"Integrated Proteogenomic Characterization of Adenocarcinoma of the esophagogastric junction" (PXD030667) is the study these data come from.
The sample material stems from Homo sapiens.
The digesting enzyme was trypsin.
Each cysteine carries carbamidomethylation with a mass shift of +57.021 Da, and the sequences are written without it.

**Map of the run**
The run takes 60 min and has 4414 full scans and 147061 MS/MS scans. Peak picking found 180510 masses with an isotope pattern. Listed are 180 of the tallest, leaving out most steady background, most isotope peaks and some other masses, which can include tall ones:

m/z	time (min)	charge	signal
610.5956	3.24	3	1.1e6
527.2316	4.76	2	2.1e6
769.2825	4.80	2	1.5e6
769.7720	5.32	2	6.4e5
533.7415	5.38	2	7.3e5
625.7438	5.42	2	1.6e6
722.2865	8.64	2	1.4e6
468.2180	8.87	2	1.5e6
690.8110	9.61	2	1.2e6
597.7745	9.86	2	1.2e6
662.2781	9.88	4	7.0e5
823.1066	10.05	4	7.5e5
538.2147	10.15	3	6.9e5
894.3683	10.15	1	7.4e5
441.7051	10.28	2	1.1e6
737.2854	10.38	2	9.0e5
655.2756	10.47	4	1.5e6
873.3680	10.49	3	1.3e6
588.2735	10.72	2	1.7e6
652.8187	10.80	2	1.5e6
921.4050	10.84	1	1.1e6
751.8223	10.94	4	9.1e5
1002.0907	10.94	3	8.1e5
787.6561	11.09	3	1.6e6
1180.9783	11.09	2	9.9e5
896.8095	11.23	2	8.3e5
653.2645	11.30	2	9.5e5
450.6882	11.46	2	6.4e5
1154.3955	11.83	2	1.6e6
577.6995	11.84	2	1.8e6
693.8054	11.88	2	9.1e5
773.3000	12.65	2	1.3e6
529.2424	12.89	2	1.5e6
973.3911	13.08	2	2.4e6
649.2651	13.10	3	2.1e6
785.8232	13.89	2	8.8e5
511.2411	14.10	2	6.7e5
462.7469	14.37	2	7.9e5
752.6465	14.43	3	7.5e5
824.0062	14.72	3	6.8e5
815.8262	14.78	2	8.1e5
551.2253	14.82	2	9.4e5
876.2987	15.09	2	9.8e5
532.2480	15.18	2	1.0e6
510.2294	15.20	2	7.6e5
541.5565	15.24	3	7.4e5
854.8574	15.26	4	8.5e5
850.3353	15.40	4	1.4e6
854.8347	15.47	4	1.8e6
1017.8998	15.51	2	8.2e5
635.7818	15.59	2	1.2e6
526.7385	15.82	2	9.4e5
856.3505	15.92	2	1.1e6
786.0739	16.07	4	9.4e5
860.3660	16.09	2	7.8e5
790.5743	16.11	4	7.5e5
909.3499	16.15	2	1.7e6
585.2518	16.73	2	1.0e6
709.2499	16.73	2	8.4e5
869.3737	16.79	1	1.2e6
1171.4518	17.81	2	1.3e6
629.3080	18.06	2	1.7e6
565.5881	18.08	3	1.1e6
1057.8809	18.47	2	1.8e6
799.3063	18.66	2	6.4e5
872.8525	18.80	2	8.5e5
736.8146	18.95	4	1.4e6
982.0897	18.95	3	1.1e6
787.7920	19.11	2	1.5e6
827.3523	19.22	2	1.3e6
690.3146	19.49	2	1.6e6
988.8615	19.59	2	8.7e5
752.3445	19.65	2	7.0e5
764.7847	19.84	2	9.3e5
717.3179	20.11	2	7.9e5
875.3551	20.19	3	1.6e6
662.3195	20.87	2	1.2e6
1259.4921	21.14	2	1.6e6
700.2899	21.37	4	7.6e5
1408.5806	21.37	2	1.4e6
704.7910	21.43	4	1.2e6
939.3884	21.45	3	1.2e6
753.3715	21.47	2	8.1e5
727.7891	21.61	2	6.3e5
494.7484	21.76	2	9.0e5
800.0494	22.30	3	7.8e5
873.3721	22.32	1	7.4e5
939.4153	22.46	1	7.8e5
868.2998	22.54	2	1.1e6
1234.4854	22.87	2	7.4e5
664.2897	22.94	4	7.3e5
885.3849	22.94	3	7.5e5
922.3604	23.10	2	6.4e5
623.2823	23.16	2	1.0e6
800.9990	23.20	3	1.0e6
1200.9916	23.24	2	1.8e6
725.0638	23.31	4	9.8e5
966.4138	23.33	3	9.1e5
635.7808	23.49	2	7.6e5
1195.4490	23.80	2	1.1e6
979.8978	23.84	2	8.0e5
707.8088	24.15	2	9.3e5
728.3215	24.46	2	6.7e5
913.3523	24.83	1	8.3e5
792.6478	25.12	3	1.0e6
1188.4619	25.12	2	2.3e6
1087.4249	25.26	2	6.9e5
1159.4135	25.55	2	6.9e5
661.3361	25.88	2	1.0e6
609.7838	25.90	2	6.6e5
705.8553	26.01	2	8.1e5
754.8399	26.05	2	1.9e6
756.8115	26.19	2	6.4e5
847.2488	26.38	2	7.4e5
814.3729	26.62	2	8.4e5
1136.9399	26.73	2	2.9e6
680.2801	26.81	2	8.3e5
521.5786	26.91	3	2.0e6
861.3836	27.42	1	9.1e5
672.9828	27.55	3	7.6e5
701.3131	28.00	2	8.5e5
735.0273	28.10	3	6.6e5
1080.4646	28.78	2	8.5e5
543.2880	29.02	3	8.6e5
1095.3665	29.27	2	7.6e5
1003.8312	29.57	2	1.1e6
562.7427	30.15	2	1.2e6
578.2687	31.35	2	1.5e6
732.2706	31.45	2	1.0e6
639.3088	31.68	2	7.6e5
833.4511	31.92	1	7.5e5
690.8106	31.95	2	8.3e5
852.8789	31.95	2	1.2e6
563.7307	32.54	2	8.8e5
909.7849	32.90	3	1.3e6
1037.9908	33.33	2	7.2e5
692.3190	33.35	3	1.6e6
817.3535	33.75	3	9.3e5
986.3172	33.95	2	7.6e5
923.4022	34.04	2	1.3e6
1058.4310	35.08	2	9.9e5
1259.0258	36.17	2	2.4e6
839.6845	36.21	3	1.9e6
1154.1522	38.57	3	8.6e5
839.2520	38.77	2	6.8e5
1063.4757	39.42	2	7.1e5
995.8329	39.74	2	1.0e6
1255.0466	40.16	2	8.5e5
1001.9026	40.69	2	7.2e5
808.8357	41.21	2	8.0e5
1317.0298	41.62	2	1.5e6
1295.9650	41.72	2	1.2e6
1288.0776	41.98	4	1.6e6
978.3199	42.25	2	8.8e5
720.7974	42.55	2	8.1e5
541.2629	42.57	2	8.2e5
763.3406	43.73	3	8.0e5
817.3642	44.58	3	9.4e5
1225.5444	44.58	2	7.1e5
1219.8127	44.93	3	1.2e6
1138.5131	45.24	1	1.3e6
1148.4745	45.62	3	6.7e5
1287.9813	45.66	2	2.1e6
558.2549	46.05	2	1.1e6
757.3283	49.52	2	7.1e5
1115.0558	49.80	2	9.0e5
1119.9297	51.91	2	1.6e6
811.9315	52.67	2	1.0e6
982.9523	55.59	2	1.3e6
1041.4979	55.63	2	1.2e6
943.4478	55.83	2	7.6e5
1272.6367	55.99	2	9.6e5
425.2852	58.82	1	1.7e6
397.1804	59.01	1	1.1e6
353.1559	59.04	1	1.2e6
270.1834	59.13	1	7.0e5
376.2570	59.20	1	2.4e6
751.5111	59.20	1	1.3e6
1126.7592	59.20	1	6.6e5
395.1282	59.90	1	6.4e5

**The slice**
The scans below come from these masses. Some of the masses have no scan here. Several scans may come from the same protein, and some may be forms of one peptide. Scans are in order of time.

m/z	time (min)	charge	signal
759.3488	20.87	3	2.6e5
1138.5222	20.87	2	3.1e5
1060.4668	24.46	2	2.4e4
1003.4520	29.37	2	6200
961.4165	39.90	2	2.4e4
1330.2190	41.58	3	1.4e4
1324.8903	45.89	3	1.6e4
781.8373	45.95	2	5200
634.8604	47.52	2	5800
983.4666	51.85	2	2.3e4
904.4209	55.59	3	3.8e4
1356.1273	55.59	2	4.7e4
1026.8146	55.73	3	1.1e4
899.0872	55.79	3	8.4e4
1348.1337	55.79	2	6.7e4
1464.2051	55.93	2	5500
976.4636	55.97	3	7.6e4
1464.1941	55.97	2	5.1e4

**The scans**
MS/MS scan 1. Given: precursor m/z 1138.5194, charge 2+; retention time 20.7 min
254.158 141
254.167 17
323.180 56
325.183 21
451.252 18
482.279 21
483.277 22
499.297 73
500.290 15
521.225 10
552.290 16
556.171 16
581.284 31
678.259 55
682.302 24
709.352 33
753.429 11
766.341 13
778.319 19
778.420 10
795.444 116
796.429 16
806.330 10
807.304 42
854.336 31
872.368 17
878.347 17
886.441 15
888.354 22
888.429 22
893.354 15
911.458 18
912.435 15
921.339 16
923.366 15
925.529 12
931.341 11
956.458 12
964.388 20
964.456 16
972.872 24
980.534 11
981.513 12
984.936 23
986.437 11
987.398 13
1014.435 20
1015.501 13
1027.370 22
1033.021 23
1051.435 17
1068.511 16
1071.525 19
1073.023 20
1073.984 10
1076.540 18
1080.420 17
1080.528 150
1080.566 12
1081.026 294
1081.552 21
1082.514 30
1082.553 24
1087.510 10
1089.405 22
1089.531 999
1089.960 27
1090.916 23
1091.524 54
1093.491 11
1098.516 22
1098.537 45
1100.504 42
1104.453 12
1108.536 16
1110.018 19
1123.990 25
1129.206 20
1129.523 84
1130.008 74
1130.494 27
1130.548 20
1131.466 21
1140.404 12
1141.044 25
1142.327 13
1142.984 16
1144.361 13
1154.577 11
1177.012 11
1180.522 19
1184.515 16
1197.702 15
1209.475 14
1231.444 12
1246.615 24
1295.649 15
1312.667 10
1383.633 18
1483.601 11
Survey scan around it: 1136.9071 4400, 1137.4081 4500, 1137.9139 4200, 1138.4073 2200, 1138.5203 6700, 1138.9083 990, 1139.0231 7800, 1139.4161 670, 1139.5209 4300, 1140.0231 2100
Proposed sequence: RPS[Phospho]QEQSASASSGQPQAPLNR
Match probability: 0.98
Source protein: FK506-binding protein 15 (FKBP15, Q5T1M5)
Peak assignments: 254.158 -> b(2), 323.180 -> b(3)-H3PO4, 482.279 -> y(4)-NH3, 499.297 -> y(4), 678.259 -> b(5), 778.319 -> a(6), 778.420 -> y(7)-NH3, 795.444 -> y(7), 806.330 -> b(6), 893.354 -> b(7), 964.388 -> b(8), 980.534 -> y(9), 1051.435 -> b(9), 1089.531 -> precursor-H3PO4²⁺, 1104.453 -> b(10)-H2O, 1129.523 -> precursor-H2O²⁺, 1130.008 -> precursor-NH3²⁺, 1154.577 -> y(11), 1209.475 -> b(11), 1295.649 -> y(13)-NH3, 1312.667 -> y(13), 1383.633 -> b(14)-H3PO4

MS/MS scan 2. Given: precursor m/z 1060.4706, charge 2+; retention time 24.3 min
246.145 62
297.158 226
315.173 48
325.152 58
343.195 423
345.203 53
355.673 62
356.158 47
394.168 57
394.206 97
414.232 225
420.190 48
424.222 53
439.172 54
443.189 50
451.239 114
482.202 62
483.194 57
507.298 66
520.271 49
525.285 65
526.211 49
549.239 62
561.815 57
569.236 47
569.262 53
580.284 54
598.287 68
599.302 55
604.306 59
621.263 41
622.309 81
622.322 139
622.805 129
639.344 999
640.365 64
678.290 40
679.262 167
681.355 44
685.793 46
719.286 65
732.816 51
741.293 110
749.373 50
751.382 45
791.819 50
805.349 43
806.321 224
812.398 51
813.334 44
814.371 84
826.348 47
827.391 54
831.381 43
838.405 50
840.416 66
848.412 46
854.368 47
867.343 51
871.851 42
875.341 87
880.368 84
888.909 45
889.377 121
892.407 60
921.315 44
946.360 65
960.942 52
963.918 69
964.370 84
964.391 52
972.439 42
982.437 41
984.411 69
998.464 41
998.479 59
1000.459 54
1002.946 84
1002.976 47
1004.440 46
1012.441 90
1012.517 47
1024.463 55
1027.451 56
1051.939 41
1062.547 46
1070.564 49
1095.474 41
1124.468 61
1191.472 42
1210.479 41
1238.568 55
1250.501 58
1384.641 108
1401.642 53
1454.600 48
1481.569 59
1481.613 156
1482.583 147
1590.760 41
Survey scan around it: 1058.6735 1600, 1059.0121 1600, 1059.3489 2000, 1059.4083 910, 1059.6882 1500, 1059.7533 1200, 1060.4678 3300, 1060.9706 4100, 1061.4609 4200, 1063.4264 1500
Against scan 1, this peptide measures about 156.10 Da lighter. Shared peaks include that scan's b(6) and b(8). Shifted by that mass: scan 1's y(4) to 343.195 (y(3) here), y(7) to 639.344 (y(6) here), y(11) to 998.479 (y(10) here).
Proposed sequence: RPS[Phospho]QEQSASASSGQPQAPLN
Match probability: 0.85
Source protein: FK506-binding protein 15 (FKBP15, Q5T1M5)
Peak assignments: 246.145 -> y(2), 343.195 -> y(3), 394.206 -> int PQAP, 414.232 -> y(4), 451.239 -> b(4)-H3PO4, 580.284 -> b(5)-H3PO4, 622.322 -> y(6)-NH3, 639.344 -> y(6), 741.293 -> b(14)²⁺, 806.321 -> b(6), 875.341 -> b(7)-H2O, 880.368 -> b(17)-H2O²⁺, 888.909 -> b(18)-H3PO4²⁺, 889.377 -> b(17)²⁺, 946.360 -> b(8)-H2O, 964.391 -> b(8), 998.479 -> y(10), 1024.463 -> b(10)-H3PO4, 1191.472 -> b(11)-H2O, 1481.613 -> b(14)

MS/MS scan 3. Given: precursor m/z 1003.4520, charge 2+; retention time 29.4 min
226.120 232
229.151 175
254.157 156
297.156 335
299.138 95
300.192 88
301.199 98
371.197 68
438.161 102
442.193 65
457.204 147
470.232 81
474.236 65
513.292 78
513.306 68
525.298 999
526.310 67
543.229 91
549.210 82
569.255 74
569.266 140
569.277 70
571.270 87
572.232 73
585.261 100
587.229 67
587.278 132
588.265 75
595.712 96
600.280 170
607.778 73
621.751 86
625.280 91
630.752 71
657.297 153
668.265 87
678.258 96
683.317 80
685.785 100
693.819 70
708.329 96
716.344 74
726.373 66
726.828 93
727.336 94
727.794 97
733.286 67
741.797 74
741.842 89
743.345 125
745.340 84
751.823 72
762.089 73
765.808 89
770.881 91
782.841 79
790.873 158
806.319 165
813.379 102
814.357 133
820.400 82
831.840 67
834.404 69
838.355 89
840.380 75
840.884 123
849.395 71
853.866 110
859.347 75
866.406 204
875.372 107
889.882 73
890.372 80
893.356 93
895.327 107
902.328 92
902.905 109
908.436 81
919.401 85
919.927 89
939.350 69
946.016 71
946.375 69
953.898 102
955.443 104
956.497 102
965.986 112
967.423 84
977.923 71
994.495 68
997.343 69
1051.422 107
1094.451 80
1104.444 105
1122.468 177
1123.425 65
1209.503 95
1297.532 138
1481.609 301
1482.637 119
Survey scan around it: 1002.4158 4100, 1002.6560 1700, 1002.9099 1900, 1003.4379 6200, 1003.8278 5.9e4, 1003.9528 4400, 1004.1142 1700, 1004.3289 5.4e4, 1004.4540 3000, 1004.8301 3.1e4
Relative to scan 2, the neutral mass is about 114.04 Da lighter. Shared peaks include that scan's b(6) and b(14). Shifted by that mass: scan 2's y(3) to 229.151 (y(2) here), y(4) to 300.192 (y(3) here), y(6) to 525.298 (y(5) here).
Proposed sequence: RPS[Phospho]QEQSASASSGQPQAPL
Match probability: 0.98
Source protein: FK506-binding protein 15 (FKBP15, Q5T1M5)
Peak assignments: 229.151 -> y(2), 254.157 -> b(2), 297.156 -> int PQA, 300.192 -> y(3), 525.298 -> y(5), 549.210 -> b(4), 668.265 -> b(13)-H2O²⁺, 678.258 -> b(5), 708.329 -> b(6)-H3PO4, 806.319 -> b(6), 840.380 -> b(17)-H3PO4²⁺, 840.884 -> b(17)-H3PO4²⁺ 13C, 853.866 -> b(16)²⁺, 866.406 -> b(8)-H3PO4, 893.356 -> b(7), 946.375 -> b(8)-H2O, 1051.422 -> b(9), 1104.444 -> b(10)-H2O, 1122.468 -> b(10), 1209.503 -> b(11), 1481.609 -> b(14)

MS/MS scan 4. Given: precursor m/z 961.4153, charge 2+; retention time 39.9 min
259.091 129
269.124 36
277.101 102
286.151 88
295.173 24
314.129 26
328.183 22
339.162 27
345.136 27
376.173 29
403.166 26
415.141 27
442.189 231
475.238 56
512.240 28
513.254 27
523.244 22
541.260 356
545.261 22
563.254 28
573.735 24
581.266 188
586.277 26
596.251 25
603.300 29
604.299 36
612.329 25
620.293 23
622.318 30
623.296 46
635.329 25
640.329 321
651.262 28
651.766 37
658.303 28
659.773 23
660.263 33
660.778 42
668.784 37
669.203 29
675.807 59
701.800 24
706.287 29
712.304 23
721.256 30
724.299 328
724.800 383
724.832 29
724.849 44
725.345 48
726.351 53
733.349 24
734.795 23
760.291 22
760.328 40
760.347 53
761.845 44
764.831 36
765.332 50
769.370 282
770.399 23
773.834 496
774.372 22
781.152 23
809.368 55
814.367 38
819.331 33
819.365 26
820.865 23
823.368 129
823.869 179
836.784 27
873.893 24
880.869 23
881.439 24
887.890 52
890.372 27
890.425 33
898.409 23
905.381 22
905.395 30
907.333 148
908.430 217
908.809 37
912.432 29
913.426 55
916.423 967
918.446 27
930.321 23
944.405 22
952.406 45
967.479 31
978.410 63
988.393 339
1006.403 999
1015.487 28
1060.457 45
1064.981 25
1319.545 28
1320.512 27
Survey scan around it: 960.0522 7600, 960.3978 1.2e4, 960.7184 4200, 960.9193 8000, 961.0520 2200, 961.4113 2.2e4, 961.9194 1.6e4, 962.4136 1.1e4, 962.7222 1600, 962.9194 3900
Proposed sequence: ERPES[Phospho]PMVPSEQVVEE
Match probability: 0.99
Source protein: FK506-binding protein 15 (FKBP15, Q5T1M5)
Peak assignments: 259.091 -> y(2)-H2O, 269.124 -> b(2)-NH3, 277.101 -> y(2), 286.151 -> b(2), 328.183 -> int VVE, 376.173 -> y(3), 442.189 -> int PSEQ, 475.238 -> y(4), 512.240 -> b(4), 541.260 -> int PSEQV, 581.266 -> b(5)-H3PO4, 586.277 -> y(5)-NH3, 603.300 -> y(5), 640.329 -> int PSEQVV, 651.262 -> b(11)-H2O²⁺, 651.766 -> b(11)-NH3²⁺, 660.263 -> b(11)²⁺, 721.256 -> int PES[Phospho]PMV, 724.299 -> b(12)²⁺, 724.800 -> b(12)²⁺ 13C, 724.849 -> b(13)-H3PO4²⁺, 725.345 -> b(13)-H3PO4²⁺ 13C, 764.831 -> b(13)-H2O²⁺, 765.332 -> b(13)-NH3²⁺, 773.834 -> b(13)²⁺, 774.372 -> b(14)-H3PO4²⁺, 809.368 -> b(7)-H3PO4, 814.367 -> b(14)-H2O²⁺, 819.365 -> y(7), 823.368 -> b(14)²⁺, 823.869 -> b(14)²⁺ 13C, 887.890 -> b(15)²⁺, 898.409 -> y(8)-H2O, 907.333 -> b(7), 908.430 -> b(8)-H3PO4, 912.432 -> precursor-H3PO4²⁺, 916.423 -> y(8), 952.406 -> precursor-H2O²⁺, 978.410 -> a(8), 988.393 -> b(8)-H2O, 1006.403 -> b(8), 1015.487 -> y(9), 1319.545 -> b(11)

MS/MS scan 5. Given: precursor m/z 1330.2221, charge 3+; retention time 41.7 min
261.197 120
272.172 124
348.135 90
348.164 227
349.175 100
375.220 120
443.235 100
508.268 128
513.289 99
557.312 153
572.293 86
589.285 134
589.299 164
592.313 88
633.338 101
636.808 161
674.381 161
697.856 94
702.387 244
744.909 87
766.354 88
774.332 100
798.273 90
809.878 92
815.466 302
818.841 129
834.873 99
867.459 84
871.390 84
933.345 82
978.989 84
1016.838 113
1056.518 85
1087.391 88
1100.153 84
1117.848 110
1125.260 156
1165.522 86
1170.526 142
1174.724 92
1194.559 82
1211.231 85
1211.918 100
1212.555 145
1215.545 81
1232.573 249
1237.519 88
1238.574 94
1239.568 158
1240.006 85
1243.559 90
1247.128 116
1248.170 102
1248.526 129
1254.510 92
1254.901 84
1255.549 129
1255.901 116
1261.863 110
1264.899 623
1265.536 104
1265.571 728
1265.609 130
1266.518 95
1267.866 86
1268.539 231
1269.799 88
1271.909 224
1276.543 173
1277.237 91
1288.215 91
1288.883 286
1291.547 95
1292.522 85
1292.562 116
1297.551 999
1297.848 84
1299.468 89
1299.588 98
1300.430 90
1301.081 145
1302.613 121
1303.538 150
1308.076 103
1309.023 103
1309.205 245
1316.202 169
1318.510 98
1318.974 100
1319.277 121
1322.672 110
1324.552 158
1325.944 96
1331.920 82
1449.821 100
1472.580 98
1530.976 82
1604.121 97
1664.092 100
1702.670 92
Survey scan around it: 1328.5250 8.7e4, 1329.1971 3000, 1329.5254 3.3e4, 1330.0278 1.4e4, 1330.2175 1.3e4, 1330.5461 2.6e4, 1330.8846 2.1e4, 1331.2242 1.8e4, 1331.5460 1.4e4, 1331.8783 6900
Proposed sequence: M[Oxidation]VTLQLLNQQEQEKEES[Phospho]S[Phospho]S[Phospho]EEEEEKAEERPR
Match probability: 0.70
Source protein: FK506-binding protein 15 (FKBP15, Q5T1M5), if the peptide is right
Peak assignments: 272.172 -> y(2), 348.164 -> b(3), 443.235 -> b(4)-H2O, 557.312 -> y(4), 572.293 -> y(9)²⁺, 589.299 -> b(5), 636.808 -> y(10)²⁺, 702.387 -> b(6), 815.466 -> b(7), 1297.551 -> precursor-H3PO4³⁺, 1324.552 -> precursor-NH3³⁺

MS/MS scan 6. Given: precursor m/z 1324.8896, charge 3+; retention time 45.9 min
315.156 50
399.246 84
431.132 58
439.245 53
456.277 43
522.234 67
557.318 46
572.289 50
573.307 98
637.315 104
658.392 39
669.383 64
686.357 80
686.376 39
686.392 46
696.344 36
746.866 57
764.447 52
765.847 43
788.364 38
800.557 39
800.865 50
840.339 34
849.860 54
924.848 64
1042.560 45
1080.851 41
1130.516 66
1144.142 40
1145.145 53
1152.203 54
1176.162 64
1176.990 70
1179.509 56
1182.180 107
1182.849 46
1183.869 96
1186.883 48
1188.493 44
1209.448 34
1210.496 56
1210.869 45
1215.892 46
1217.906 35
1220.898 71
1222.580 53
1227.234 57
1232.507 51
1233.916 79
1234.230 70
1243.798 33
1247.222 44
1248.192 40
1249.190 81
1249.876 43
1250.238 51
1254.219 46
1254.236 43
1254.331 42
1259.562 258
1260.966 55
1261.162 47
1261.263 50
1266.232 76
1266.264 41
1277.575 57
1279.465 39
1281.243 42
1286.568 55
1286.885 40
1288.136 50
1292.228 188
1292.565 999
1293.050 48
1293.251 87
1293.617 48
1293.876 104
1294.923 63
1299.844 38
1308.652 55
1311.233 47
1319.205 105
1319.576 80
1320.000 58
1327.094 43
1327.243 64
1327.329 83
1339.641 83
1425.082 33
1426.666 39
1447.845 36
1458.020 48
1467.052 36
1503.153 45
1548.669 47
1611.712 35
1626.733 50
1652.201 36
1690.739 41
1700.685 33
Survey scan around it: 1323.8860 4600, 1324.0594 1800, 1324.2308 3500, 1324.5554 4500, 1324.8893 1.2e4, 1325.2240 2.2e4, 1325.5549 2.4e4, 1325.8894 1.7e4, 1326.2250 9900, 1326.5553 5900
Proposed sequence: MVTLQLLNQQEQEKEES[Phospho]S[Phospho]S[Phospho]EEEEEKAEERPR
Match probability: 0.50
Source protein: FK506-binding protein 15 (FKBP15, Q5T1M5), if the peptide is right
Peak assignments: 557.318 -> y(4), 572.289 -> y(9)²⁺, 573.307 -> b(5), 658.392 -> a(6), 686.357 -> y(5), 686.392 -> b(6), 765.847 -> y(12)²⁺, 840.339 -> y(13)-H2O²⁺, 1209.448 -> y(18)²⁺, 1248.192 -> y(29)³⁺, 1292.228 -> precursor-H3PO4³⁺, 1319.205 -> precursor-NH3³⁺, 1458.020 -> y(22)-NH3²⁺, 1700.685 -> y(26)²⁺

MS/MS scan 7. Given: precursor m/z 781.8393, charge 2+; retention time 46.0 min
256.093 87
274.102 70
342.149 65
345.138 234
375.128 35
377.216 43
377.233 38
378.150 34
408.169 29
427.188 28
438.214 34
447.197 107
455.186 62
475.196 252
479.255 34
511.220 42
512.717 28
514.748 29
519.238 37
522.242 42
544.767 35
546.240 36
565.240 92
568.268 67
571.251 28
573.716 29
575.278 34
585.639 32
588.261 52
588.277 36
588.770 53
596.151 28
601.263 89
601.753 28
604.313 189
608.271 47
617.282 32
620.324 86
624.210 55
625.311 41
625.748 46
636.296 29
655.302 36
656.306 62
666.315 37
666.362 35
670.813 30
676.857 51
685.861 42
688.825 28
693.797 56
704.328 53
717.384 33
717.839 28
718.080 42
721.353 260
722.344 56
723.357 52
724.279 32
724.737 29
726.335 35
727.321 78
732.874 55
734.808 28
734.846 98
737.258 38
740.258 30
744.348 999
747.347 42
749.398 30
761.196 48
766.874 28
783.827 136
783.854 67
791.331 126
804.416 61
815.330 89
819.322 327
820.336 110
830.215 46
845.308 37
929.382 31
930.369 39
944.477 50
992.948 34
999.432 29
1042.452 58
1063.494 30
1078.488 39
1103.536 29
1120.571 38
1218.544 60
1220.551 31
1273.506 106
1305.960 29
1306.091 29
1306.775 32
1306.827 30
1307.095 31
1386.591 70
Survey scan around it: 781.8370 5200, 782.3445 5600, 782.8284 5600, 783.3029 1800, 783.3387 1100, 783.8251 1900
Proposed sequence: DSAAPS[Phospho]PIPGADNLSA
Match probability: 0.99
Source protein: FK506-binding protein 15 (FKBP15, Q5T1M5)
Peak assignments: 256.093 -> b(3)-H2O, 274.102 -> b(3), 345.138 -> b(4), 455.186 -> int PGADN, 475.196 -> int PS[Phospho]PI, 511.220 -> b(6)-H3PO4, 519.238 -> y(5), 568.268 -> int PGADNL, 608.271 -> b(7)-H3PO4, 721.353 -> b(8)-H3PO4, 726.335 -> y(8)-H2O, 727.321 -> y(8)-NH3, 744.348 -> y(8), 791.331 -> a(8), 819.322 -> b(8), 1120.571 -> y(12)-H3PO4, 1218.544 -> y(12), 1273.506 -> b(13), 1386.591 -> b(14)

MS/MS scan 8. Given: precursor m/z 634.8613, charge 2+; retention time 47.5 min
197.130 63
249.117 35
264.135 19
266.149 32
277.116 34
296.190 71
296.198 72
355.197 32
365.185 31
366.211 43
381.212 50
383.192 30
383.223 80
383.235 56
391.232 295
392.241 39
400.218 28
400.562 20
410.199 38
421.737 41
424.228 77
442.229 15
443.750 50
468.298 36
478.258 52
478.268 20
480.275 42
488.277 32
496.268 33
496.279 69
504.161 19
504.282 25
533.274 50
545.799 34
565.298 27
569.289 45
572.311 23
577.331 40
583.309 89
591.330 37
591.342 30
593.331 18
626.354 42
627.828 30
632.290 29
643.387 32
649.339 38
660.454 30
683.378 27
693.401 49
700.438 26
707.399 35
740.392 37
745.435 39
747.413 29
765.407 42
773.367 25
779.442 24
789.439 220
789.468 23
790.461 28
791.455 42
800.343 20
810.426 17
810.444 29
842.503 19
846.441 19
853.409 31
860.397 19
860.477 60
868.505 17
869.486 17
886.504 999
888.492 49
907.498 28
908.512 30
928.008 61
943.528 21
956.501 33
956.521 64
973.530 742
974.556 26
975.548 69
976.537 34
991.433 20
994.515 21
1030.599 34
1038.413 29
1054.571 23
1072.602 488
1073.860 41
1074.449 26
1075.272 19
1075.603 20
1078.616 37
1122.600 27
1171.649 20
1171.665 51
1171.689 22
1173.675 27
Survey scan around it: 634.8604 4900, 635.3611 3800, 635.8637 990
Proposed sequence: PVVSPPTSIPFK
Match probability: 0.99
Source protein: FK506-binding protein 15 (FKBP15, Q5T1M5)
Peak assignments: 197.130 -> b(2), 296.198 -> b(3), 381.212 -> int VSPP, 383.192 -> int SPPT, 383.223 -> b(4), 391.232 -> y(3), 443.750 -> y(8)²⁺, 478.268 -> y(9)-H2O²⁺, 480.275 -> b(5), 577.331 -> b(6), 591.342 -> y(5), 626.354 -> precursor-NH3²⁺, 747.413 -> b(8)-H2O, 765.407 -> b(8), 789.439 -> y(7), 860.477 -> b(9)-H2O, 868.505 -> y(8)-H2O, 869.486 -> y(8)-NH3, 886.504 -> y(8), 956.501 -> y(9)-NH3, 973.530 -> y(9), 975.548 -> b(10), 1054.571 -> y(10)-H2O, 1072.602 -> y(10), 1122.600 -> b(11), 1171.665 -> y(11)

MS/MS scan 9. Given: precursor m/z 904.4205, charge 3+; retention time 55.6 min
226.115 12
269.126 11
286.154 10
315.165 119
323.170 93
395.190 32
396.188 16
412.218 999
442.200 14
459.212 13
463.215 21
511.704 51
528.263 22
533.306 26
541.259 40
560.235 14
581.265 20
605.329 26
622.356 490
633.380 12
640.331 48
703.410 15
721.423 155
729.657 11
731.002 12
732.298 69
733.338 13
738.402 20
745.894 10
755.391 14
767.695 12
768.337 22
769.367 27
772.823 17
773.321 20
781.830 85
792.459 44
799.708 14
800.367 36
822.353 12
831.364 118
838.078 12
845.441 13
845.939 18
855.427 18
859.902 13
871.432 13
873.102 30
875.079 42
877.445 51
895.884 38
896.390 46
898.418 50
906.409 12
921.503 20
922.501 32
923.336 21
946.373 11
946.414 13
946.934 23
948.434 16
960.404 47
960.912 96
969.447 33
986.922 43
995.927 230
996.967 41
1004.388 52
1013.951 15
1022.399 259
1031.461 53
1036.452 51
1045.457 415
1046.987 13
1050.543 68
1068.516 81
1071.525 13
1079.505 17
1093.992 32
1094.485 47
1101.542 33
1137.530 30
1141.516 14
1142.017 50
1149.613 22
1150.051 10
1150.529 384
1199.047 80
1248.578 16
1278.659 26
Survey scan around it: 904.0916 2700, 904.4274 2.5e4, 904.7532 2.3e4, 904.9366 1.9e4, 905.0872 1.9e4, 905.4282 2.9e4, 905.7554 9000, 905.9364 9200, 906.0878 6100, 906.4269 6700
Proposed sequence: ERPES[Phospho]PM[Oxidation]VPSEQVVEEAVPLPPQA
Match probability: 0.99
Source protein: FK506-binding protein 15 (FKBP15, Q5T1M5)
Peak assignments: 269.126 -> b(2)-NH3, 286.154 -> b(2), 315.165 -> y(3), 323.170 -> int PPQ, 395.190 -> y(4)-NH3, 412.218 -> y(4), 511.704 -> b(8)²⁺, 533.306 -> int PLPPQ, 541.259 -> int PSEQV, 560.235 -> b(9)²⁺, 581.265 -> b(5)-H3PO4, 605.329 -> y(6)-NH3, 622.356 -> y(6), 640.331 -> int PSEQVV, 721.423 -> y(7), 732.298 -> b(12)²⁺, 772.823 -> b(13)-H2O²⁺, 773.321 -> b(13)-NH3²⁺, 781.830 -> b(13)²⁺, 792.459 -> y(8), 822.353 -> b(14)-H2O²⁺, 831.364 -> b(14)²⁺, 895.884 -> b(15)²⁺, 896.390 -> b(15)²⁺ 13C, 898.418 -> precursor-H2O³⁺, 921.503 -> y(9), 923.336 -> b(7), 946.934 -> b(17)-H3PO4²⁺, 960.404 -> b(16)²⁺, 960.912 -> b(16)²⁺ 13C, 986.922 -> b(17)-H2O²⁺, 995.927 -> b(17)²⁺, 1004.388 -> b(8)-H2O, 1022.399 -> b(8), 1036.452 -> b(18)-H2O²⁺, 1045.457 -> b(18)²⁺, 1050.543 -> y(10), 1093.992 -> b(19)²⁺, 1094.485 -> b(19)²⁺ 13C, 1101.542 -> b(20)-H3PO4²⁺, 1141.516 -> b(20)-H2O²⁺, 1142.017 -> b(20)-NH3²⁺, 1149.613 -> y(11), 1150.529 -> b(20)²⁺, 1199.047 -> b(21)²⁺

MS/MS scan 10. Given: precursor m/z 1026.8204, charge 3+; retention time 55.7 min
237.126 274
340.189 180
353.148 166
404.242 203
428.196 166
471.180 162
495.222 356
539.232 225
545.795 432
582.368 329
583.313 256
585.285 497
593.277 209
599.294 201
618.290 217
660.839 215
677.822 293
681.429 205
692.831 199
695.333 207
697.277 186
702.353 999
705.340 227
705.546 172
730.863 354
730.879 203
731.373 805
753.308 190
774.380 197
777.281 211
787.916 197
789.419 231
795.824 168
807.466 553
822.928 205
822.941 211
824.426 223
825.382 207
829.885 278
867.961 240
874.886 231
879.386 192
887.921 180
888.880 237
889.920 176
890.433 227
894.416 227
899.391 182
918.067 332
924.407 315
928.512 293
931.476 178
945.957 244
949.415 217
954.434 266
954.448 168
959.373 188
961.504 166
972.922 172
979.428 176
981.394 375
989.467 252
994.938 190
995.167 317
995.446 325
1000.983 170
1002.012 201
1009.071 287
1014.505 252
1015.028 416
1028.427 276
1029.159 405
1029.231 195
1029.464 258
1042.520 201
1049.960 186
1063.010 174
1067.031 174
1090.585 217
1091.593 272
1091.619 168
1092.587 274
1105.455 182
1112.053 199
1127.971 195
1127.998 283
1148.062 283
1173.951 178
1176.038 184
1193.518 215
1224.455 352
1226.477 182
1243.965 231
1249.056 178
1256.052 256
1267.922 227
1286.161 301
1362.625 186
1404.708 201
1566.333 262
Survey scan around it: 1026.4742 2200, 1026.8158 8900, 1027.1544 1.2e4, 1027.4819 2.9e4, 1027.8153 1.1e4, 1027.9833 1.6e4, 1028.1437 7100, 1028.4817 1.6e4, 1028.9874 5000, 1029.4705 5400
Proposed sequence: LS[Phospho]LTSDPEEGDPLALGPESPGEPQPPQLK
Match probability: 0.40
Other candidates: LSLTS[Phospho]DPEEGDPLALGPESPGEPQPPQLK, 0.25; LSLT[Phospho]SDPEEGDPLALGPESPGEPQPPQLK, 0.20
Source protein: FK506-binding protein 15 (FKBP15, Q5T1M5)
Peak assignments (first sequence): 404.242 -> y(7)²⁺, 495.222 -> b(4), 545.795 -> y(10)²⁺, 582.368 -> y(5), 599.294 -> b(6)-H3PO4, 697.277 -> b(6), 702.353 -> y(13)²⁺, 730.879 -> y(14)²⁺, 807.466 -> y(7), 822.928 -> y(16)²⁺, 825.382 -> b(8)-H3PO4, 954.448 -> b(9)-H3PO4, 1090.585 -> y(10), 1091.593 -> y(10) 13C, 1092.587 -> y(10) 13C2, 1224.455 -> b(11)

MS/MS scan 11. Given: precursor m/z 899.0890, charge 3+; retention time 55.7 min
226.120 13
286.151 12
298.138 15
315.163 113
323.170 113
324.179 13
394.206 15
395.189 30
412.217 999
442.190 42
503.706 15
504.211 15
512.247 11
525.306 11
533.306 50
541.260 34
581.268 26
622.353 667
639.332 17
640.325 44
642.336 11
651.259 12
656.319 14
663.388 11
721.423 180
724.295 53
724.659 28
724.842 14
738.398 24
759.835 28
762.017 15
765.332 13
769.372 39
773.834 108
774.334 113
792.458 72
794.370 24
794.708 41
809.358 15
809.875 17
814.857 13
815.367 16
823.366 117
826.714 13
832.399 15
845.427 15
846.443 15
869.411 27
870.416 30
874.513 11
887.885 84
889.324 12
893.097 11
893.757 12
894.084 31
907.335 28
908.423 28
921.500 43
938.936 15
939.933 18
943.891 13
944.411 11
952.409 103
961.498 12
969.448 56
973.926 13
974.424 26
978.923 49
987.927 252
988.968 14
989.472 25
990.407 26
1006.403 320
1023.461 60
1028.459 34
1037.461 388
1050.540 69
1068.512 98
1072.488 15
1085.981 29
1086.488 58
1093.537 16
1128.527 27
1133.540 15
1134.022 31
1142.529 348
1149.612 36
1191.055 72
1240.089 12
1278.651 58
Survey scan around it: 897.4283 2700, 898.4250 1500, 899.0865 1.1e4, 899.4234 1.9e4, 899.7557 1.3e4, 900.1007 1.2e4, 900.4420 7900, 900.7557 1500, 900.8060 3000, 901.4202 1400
Relative to scan 9, this peptide measures about 15.99 Da lighter. The peaks in common include that scan's y(3), y(4), y(6), y(7), y(8), y(9), y(10) and y(11). Moved by the same mass, divided by the ion's charge: scan 9's b(7) to 907.335, b(8) to 1006.403, b(8)²⁺ to 503.706, b(12)²⁺ to 724.295, b(13)²⁺ to 773.834.
Proposed sequence: ERPES[Phospho]PMVPSEQVVEEAVPLPPQA
Match probability: 0.99
Source protein: FK506-binding protein 15 (FKBP15, Q5T1M5)
Peak assignments: 226.120 -> int PQ, 286.151 -> b(2), 298.138 -> y(3)-NH3, 315.163 -> y(3), 323.170 -> int PPQ, 394.206 -> y(4)-H2O, 395.189 -> y(4)-NH3, 412.217 -> y(4), 442.190 -> int PSEQ, 503.706 -> b(8)²⁺, 504.211 -> b(8)²⁺ 13C, 512.247 -> b(4), 525.306 -> y(5), 533.306 -> int PLPPQ, 541.260 -> int PSEQV, 581.268 -> b(5)-H3PO4, 622.353 -> y(6), 640.325 -> int PSEQVV, 651.259 -> b(11)-H2O²⁺, 721.423 -> y(7), 724.295 -> b(12)²⁺, 724.842 -> b(13)-H3PO4²⁺, 773.834 -> b(13)²⁺, 774.334 -> b(13)²⁺ 13C, 792.458 -> y(8), 809.358 -> b(7)-H3PO4, 814.857 -> b(14)-NH3²⁺, 823.366 -> b(14)²⁺, 887.885 -> b(15)²⁺, 889.324 -> b(7)-H2O, 893.097 -> precursor-H2O³⁺, 907.335 -> b(7), 908.423 -> b(8)-H3PO4, 921.500 -> y(9), 938.936 -> b(17)-H3PO4²⁺, 943.891 -> b(16)-NH3²⁺, 952.409 -> b(16)²⁺, 978.923 -> b(17)-H2O²⁺, 987.927 -> b(17)²⁺, 1006.403 -> b(8), 1028.459 -> b(18)-H2O²⁺, 1037.461 -> b(18)²⁺, 1050.540 -> y(10), 1085.981 -> b(19)²⁺, 1086.488 -> b(19)²⁺ 13C, 1093.537 -> b(20)-H3PO4²⁺, 1134.022 -> b(20)-NH3²⁺, 1142.529 -> b(20)²⁺, 1149.612 -> y(11), 1191.055 -> b(21)²⁺

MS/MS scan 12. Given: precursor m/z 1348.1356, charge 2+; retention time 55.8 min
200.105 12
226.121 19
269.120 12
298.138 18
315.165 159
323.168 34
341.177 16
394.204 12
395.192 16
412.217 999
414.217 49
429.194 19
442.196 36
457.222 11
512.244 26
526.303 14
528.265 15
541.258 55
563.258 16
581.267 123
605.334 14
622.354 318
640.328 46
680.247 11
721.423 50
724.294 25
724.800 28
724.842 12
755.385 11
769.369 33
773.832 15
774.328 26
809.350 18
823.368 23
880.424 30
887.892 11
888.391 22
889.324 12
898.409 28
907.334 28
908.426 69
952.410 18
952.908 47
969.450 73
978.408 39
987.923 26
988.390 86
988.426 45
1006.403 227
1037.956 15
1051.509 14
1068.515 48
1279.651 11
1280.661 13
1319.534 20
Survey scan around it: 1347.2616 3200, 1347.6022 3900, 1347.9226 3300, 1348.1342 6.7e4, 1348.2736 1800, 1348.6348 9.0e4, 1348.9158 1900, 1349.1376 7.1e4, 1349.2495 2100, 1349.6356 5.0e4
The same neutral mass as scan 11, in a different charge state and at about the same time. Recurring here: scan 11's b(14)²⁺, b(15)²⁺, b(16)²⁺, b(17)²⁺, y(3), y(4), y(6) and y(7).
Proposed sequence: ERPES[Phospho]PMVPSEQVVEEAVPLPPQA
Match probability: 0.99
Source protein: FK506-binding protein 15 (FKBP15, Q5T1M5)
Peak assignments: 269.120 -> b(2)-NH3, 298.138 -> y(3)-NH3, 315.165 -> y(3), 323.168 -> int PPQ, 394.204 -> y(4)-H2O, 395.192 -> y(4)-NH3, 412.217 -> y(4), 429.194 -> int VEEA, 442.196 -> int PSEQ, 512.244 -> b(4), 541.258 -> int PSEQV, 581.267 -> b(5)-H3PO4, 605.334 -> y(6)-NH3, 622.354 -> y(6), 640.328 -> int PSEQVV, 721.423 -> y(7), 724.294 -> b(12)²⁺, 724.800 -> b(12)²⁺ 13C, 724.842 -> b(13)-H3PO4²⁺, 773.832 -> b(13)²⁺, 774.328 -> b(13)²⁺ 13C, 809.350 -> b(7)-H3PO4, 823.368 -> b(14)²⁺, 887.892 -> b(15)²⁺, 888.391 -> b(15)²⁺ 13C, 889.324 -> b(7)-H2O, 907.334 -> b(7), 908.426 -> b(8)-H3PO4, 952.410 -> b(16)²⁺, 978.408 -> a(8), 987.923 -> b(17)²⁺, 988.390 -> b(8)-H2O, 988.426 -> b(17)²⁺ 13C, 1006.403 -> b(8), 1319.534 -> b(11)

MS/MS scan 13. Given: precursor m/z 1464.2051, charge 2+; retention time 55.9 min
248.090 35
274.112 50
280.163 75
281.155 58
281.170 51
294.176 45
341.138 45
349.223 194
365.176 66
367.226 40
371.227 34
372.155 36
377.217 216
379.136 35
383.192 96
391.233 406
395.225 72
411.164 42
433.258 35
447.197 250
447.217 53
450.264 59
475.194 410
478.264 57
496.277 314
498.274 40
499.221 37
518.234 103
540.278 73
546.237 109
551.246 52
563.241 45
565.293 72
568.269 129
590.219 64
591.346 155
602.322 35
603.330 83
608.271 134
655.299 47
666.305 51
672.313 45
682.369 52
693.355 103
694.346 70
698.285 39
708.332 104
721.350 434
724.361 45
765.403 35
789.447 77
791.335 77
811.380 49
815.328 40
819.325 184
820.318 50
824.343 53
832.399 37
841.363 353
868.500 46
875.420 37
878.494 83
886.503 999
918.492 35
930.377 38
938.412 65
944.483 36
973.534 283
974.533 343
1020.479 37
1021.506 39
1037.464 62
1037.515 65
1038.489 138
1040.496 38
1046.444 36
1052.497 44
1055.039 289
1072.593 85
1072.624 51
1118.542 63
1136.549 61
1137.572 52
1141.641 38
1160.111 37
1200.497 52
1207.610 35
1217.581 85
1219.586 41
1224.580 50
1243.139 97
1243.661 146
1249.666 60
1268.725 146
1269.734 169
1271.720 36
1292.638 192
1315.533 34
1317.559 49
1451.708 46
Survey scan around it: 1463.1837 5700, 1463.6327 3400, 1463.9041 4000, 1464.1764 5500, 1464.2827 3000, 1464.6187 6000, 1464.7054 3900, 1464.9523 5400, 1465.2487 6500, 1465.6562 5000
Against scan 8, the neutral mass is about 1658.69 Da heavier. Recurring here: scan 8's y(3), y(5), y(7), y(8), y(9) and y(10).
Proposed sequence: DSAAPS[Phospho]PIPGADNLSADPVVSPPTSIPFK
Match probability: 0.80
Other candidates: DS[Phospho]AAPSPIPGADNLSADPVVSPPTSIPFK, 0.10
Source protein: FK506-binding protein 15 (FKBP15, Q5T1M5)
Peak assignments (first sequence): 294.176 -> y(2), 383.192 -> int ADPV, 391.233 -> y(3), 475.194 -> int PS[Phospho]PI, 496.277 -> int PPTSI, 568.269 -> int PGADNL, 591.346 -> y(5), 608.271 -> b(7)-H3PO4, 721.350 -> b(8)-H3PO4, 789.447 -> y(7), 791.335 -> a(8), 819.325 -> b(8), 868.500 -> y(8)-H2O, 875.420 -> b(10)-H3PO4, 886.503 -> y(8), 973.534 -> y(9), 974.533 -> y(9) 13C, 1055.039 -> y(21)²⁺, 1072.593 -> y(10), 1160.111 -> y(23)²⁺, 1243.139 -> y(25)-H3PO4²⁺, 1268.725 -> y(12), 1269.734 -> y(12) 13C

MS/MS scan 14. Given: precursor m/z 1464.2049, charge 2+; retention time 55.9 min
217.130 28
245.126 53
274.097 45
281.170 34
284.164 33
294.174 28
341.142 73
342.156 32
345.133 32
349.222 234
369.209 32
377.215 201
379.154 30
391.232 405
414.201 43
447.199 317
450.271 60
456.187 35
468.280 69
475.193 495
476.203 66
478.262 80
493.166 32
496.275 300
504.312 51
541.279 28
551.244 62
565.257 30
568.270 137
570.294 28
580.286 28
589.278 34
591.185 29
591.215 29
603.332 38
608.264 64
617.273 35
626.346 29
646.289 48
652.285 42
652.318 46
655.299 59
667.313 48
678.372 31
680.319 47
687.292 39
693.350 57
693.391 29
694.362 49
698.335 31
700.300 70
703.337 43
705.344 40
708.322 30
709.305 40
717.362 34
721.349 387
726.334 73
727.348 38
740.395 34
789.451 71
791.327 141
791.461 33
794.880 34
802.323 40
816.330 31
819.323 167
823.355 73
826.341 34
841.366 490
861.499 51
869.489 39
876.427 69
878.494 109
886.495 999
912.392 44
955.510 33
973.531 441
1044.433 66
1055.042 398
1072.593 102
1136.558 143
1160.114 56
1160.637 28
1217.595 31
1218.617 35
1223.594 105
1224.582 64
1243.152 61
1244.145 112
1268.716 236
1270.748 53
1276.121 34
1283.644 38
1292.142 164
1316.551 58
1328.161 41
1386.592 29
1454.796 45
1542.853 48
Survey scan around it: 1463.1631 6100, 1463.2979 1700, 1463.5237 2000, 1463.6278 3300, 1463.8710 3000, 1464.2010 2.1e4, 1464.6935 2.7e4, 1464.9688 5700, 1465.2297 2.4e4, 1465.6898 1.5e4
Compared with scan 7, the neutral mass is about 1364.73 Da heavier. Recurring here: that scan's b(3), b(4), b(8) and b(14).
Proposed sequence: DSAAPS[Phospho]PIPGADNLSADPVVSPPTSIPFK
Match probability: 0.99
Source protein: FK506-binding protein 15 (FKBP15, Q5T1M5)
Peak assignments: 245.126 -> int PF, 274.097 -> b(3), 341.142 -> int PGAD, 345.133 -> b(4), 391.232 -> y(3), 475.193 -> int PS[Phospho]PI, 496.275 -> int PPTSI, 504.312 -> y(4), 568.270 -> int PGADNL, 591.185 -> b(6)-H2O, 608.264 -> b(7)-H3PO4, 721.349 -> b(8)-H3PO4, 789.451 -> y(7), 791.327 -> a(8), 819.323 -> b(8), 869.489 -> y(8)-NH3, 886.495 -> y(8), 955.510 -> y(9)-H2O, 973.531 -> y(9), 1044.433 -> b(11), 1055.042 -> y(21)²⁺, 1072.593 -> y(10), 1160.114 -> y(23)²⁺, 1243.152 -> y(25)-H3PO4²⁺, 1268.716 -> y(12), 1283.644 -> y(25)-NH3²⁺, 1292.142 -> y(25)²⁺, 1386.592 -> b(14), 1454.796 -> y(14)

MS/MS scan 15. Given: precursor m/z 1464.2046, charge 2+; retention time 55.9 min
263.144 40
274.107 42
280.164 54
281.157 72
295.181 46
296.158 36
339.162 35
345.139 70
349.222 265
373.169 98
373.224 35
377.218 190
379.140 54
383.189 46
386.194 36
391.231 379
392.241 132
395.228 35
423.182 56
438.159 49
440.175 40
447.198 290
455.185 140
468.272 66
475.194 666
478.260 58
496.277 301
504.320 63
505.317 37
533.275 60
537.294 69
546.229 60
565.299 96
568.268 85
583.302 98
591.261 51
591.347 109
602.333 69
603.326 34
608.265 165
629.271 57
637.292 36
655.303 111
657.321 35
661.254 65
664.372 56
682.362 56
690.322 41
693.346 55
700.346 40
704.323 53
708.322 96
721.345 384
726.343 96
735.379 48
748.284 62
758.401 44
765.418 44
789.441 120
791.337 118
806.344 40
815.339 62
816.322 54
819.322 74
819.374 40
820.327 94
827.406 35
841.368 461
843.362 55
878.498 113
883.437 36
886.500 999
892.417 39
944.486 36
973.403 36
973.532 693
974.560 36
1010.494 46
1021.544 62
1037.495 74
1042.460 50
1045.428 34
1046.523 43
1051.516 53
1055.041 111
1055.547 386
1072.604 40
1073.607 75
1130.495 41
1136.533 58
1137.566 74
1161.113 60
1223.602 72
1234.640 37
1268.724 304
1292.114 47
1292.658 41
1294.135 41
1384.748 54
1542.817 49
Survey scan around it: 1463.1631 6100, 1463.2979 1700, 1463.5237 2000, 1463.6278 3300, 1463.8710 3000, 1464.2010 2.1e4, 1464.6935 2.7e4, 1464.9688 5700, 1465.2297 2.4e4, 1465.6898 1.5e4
Same precursor as scan 14 and at about the same time. Recurring here: scan 14's y(3), y(4), y(7), y(8), y(9), y(10), y(12) and y(21)²⁺.
Proposed sequence: DSAAPS[Phospho]PIPGADNLSADPVVSPPTSIPFK
Match probability: 0.90
Source protein: FK506-binding protein 15 (FKBP15, Q5T1M5)
Peak assignments: 274.107 -> b(3), 296.158 -> int PPT, 345.139 -> b(4), 373.224 -> y(3)-H2O, 383.189 -> int ADPV, 391.231 -> y(3), 455.185 -> int PGADN, 475.194 -> int PS[Phospho]PI, 496.277 -> int PPTSI, 504.320 -> y(4), 568.268 -> int PGADNL, 591.347 -> y(5), 608.265 -> b(7)-H3PO4, 629.271 -> int PS[Phospho]PIPG, 721.345 -> b(8)-H3PO4, 789.441 -> y(7), 819.322 -> b(8), 886.500 -> y(8), 973.403 -> b(10), 973.532 -> y(9), 1046.523 -> y(21)-NH3²⁺, 1055.041 -> y(21)²⁺, 1072.604 -> y(10), 1268.724 -> y(12)

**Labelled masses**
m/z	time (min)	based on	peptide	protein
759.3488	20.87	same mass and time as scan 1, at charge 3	RPS[Phospho]QEQSASASSGQPQAPLNR	FKBP15
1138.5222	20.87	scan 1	RPS[Phospho]QEQSASASSGQPQAPLNR	FKBP15
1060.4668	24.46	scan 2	RPS[Phospho]QEQSASASSGQPQAPLN	FKBP15
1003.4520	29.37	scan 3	RPS[Phospho]QEQSASASSGQPQAPL	FKBP15
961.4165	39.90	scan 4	ERPES[Phospho]PMVPSEQVVEE	FKBP15
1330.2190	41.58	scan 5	M[Oxidation]VTLQLLNQQEQEKEES[Phospho]S[Phospho]S[Phospho]EEEEEKAEERPR (uncertain)	FKBP15, if the peptide is right
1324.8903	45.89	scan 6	MVTLQLLNQQEQEKEES[Phospho]S[Phospho]S[Phospho]EEEEEKAEERPR (only a guess)	FKBP15, if the peptide is right
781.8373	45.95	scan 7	DSAAPS[Phospho]PIPGADNLSA	FKBP15
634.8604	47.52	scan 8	PVVSPPTSIPFK	FKBP15
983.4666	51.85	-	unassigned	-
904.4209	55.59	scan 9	ERPES[Phospho]PM[Oxidation]VPSEQVVEEAVPLPPQA	FKBP15
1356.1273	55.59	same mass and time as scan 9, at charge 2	ERPES[Phospho]PM[Oxidation]VPSEQVVEEAVPLPPQA	FKBP15
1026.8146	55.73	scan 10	LS[Phospho]LTSDPEEGDPLALGPESPGEPQPPQLK (site uncertain)	FKBP15
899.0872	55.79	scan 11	ERPES[Phospho]PMVPSEQVVEEAVPLPPQA	FKBP15
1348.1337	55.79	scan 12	ERPES[Phospho]PMVPSEQVVEEAVPLPPQA	FKBP15
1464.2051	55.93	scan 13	DSAAPS[Phospho]PIPGADNLSADPVVSPPTSIPFK (site uncertain)	FKBP15
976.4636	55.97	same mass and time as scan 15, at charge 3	DSAAPS[Phospho]PIPGADNLSADPVVSPPTSIPFK	FKBP15
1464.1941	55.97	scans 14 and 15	DSAAPS[Phospho]PIPGADNLSADPVVSPPTSIPFK	FKBP15

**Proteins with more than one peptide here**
- Scans 1, 2, 3, 4, 7, 8, 9, 10, 11, 12, 13, 14 and 15: 9 peptides of FK506-binding protein 15 (FKBP15, Q5T1M5). These scans cover residues 306-334, 954-998 and 1096-1124 of its 1219 residues. Scans 5 and 6 may belong here too.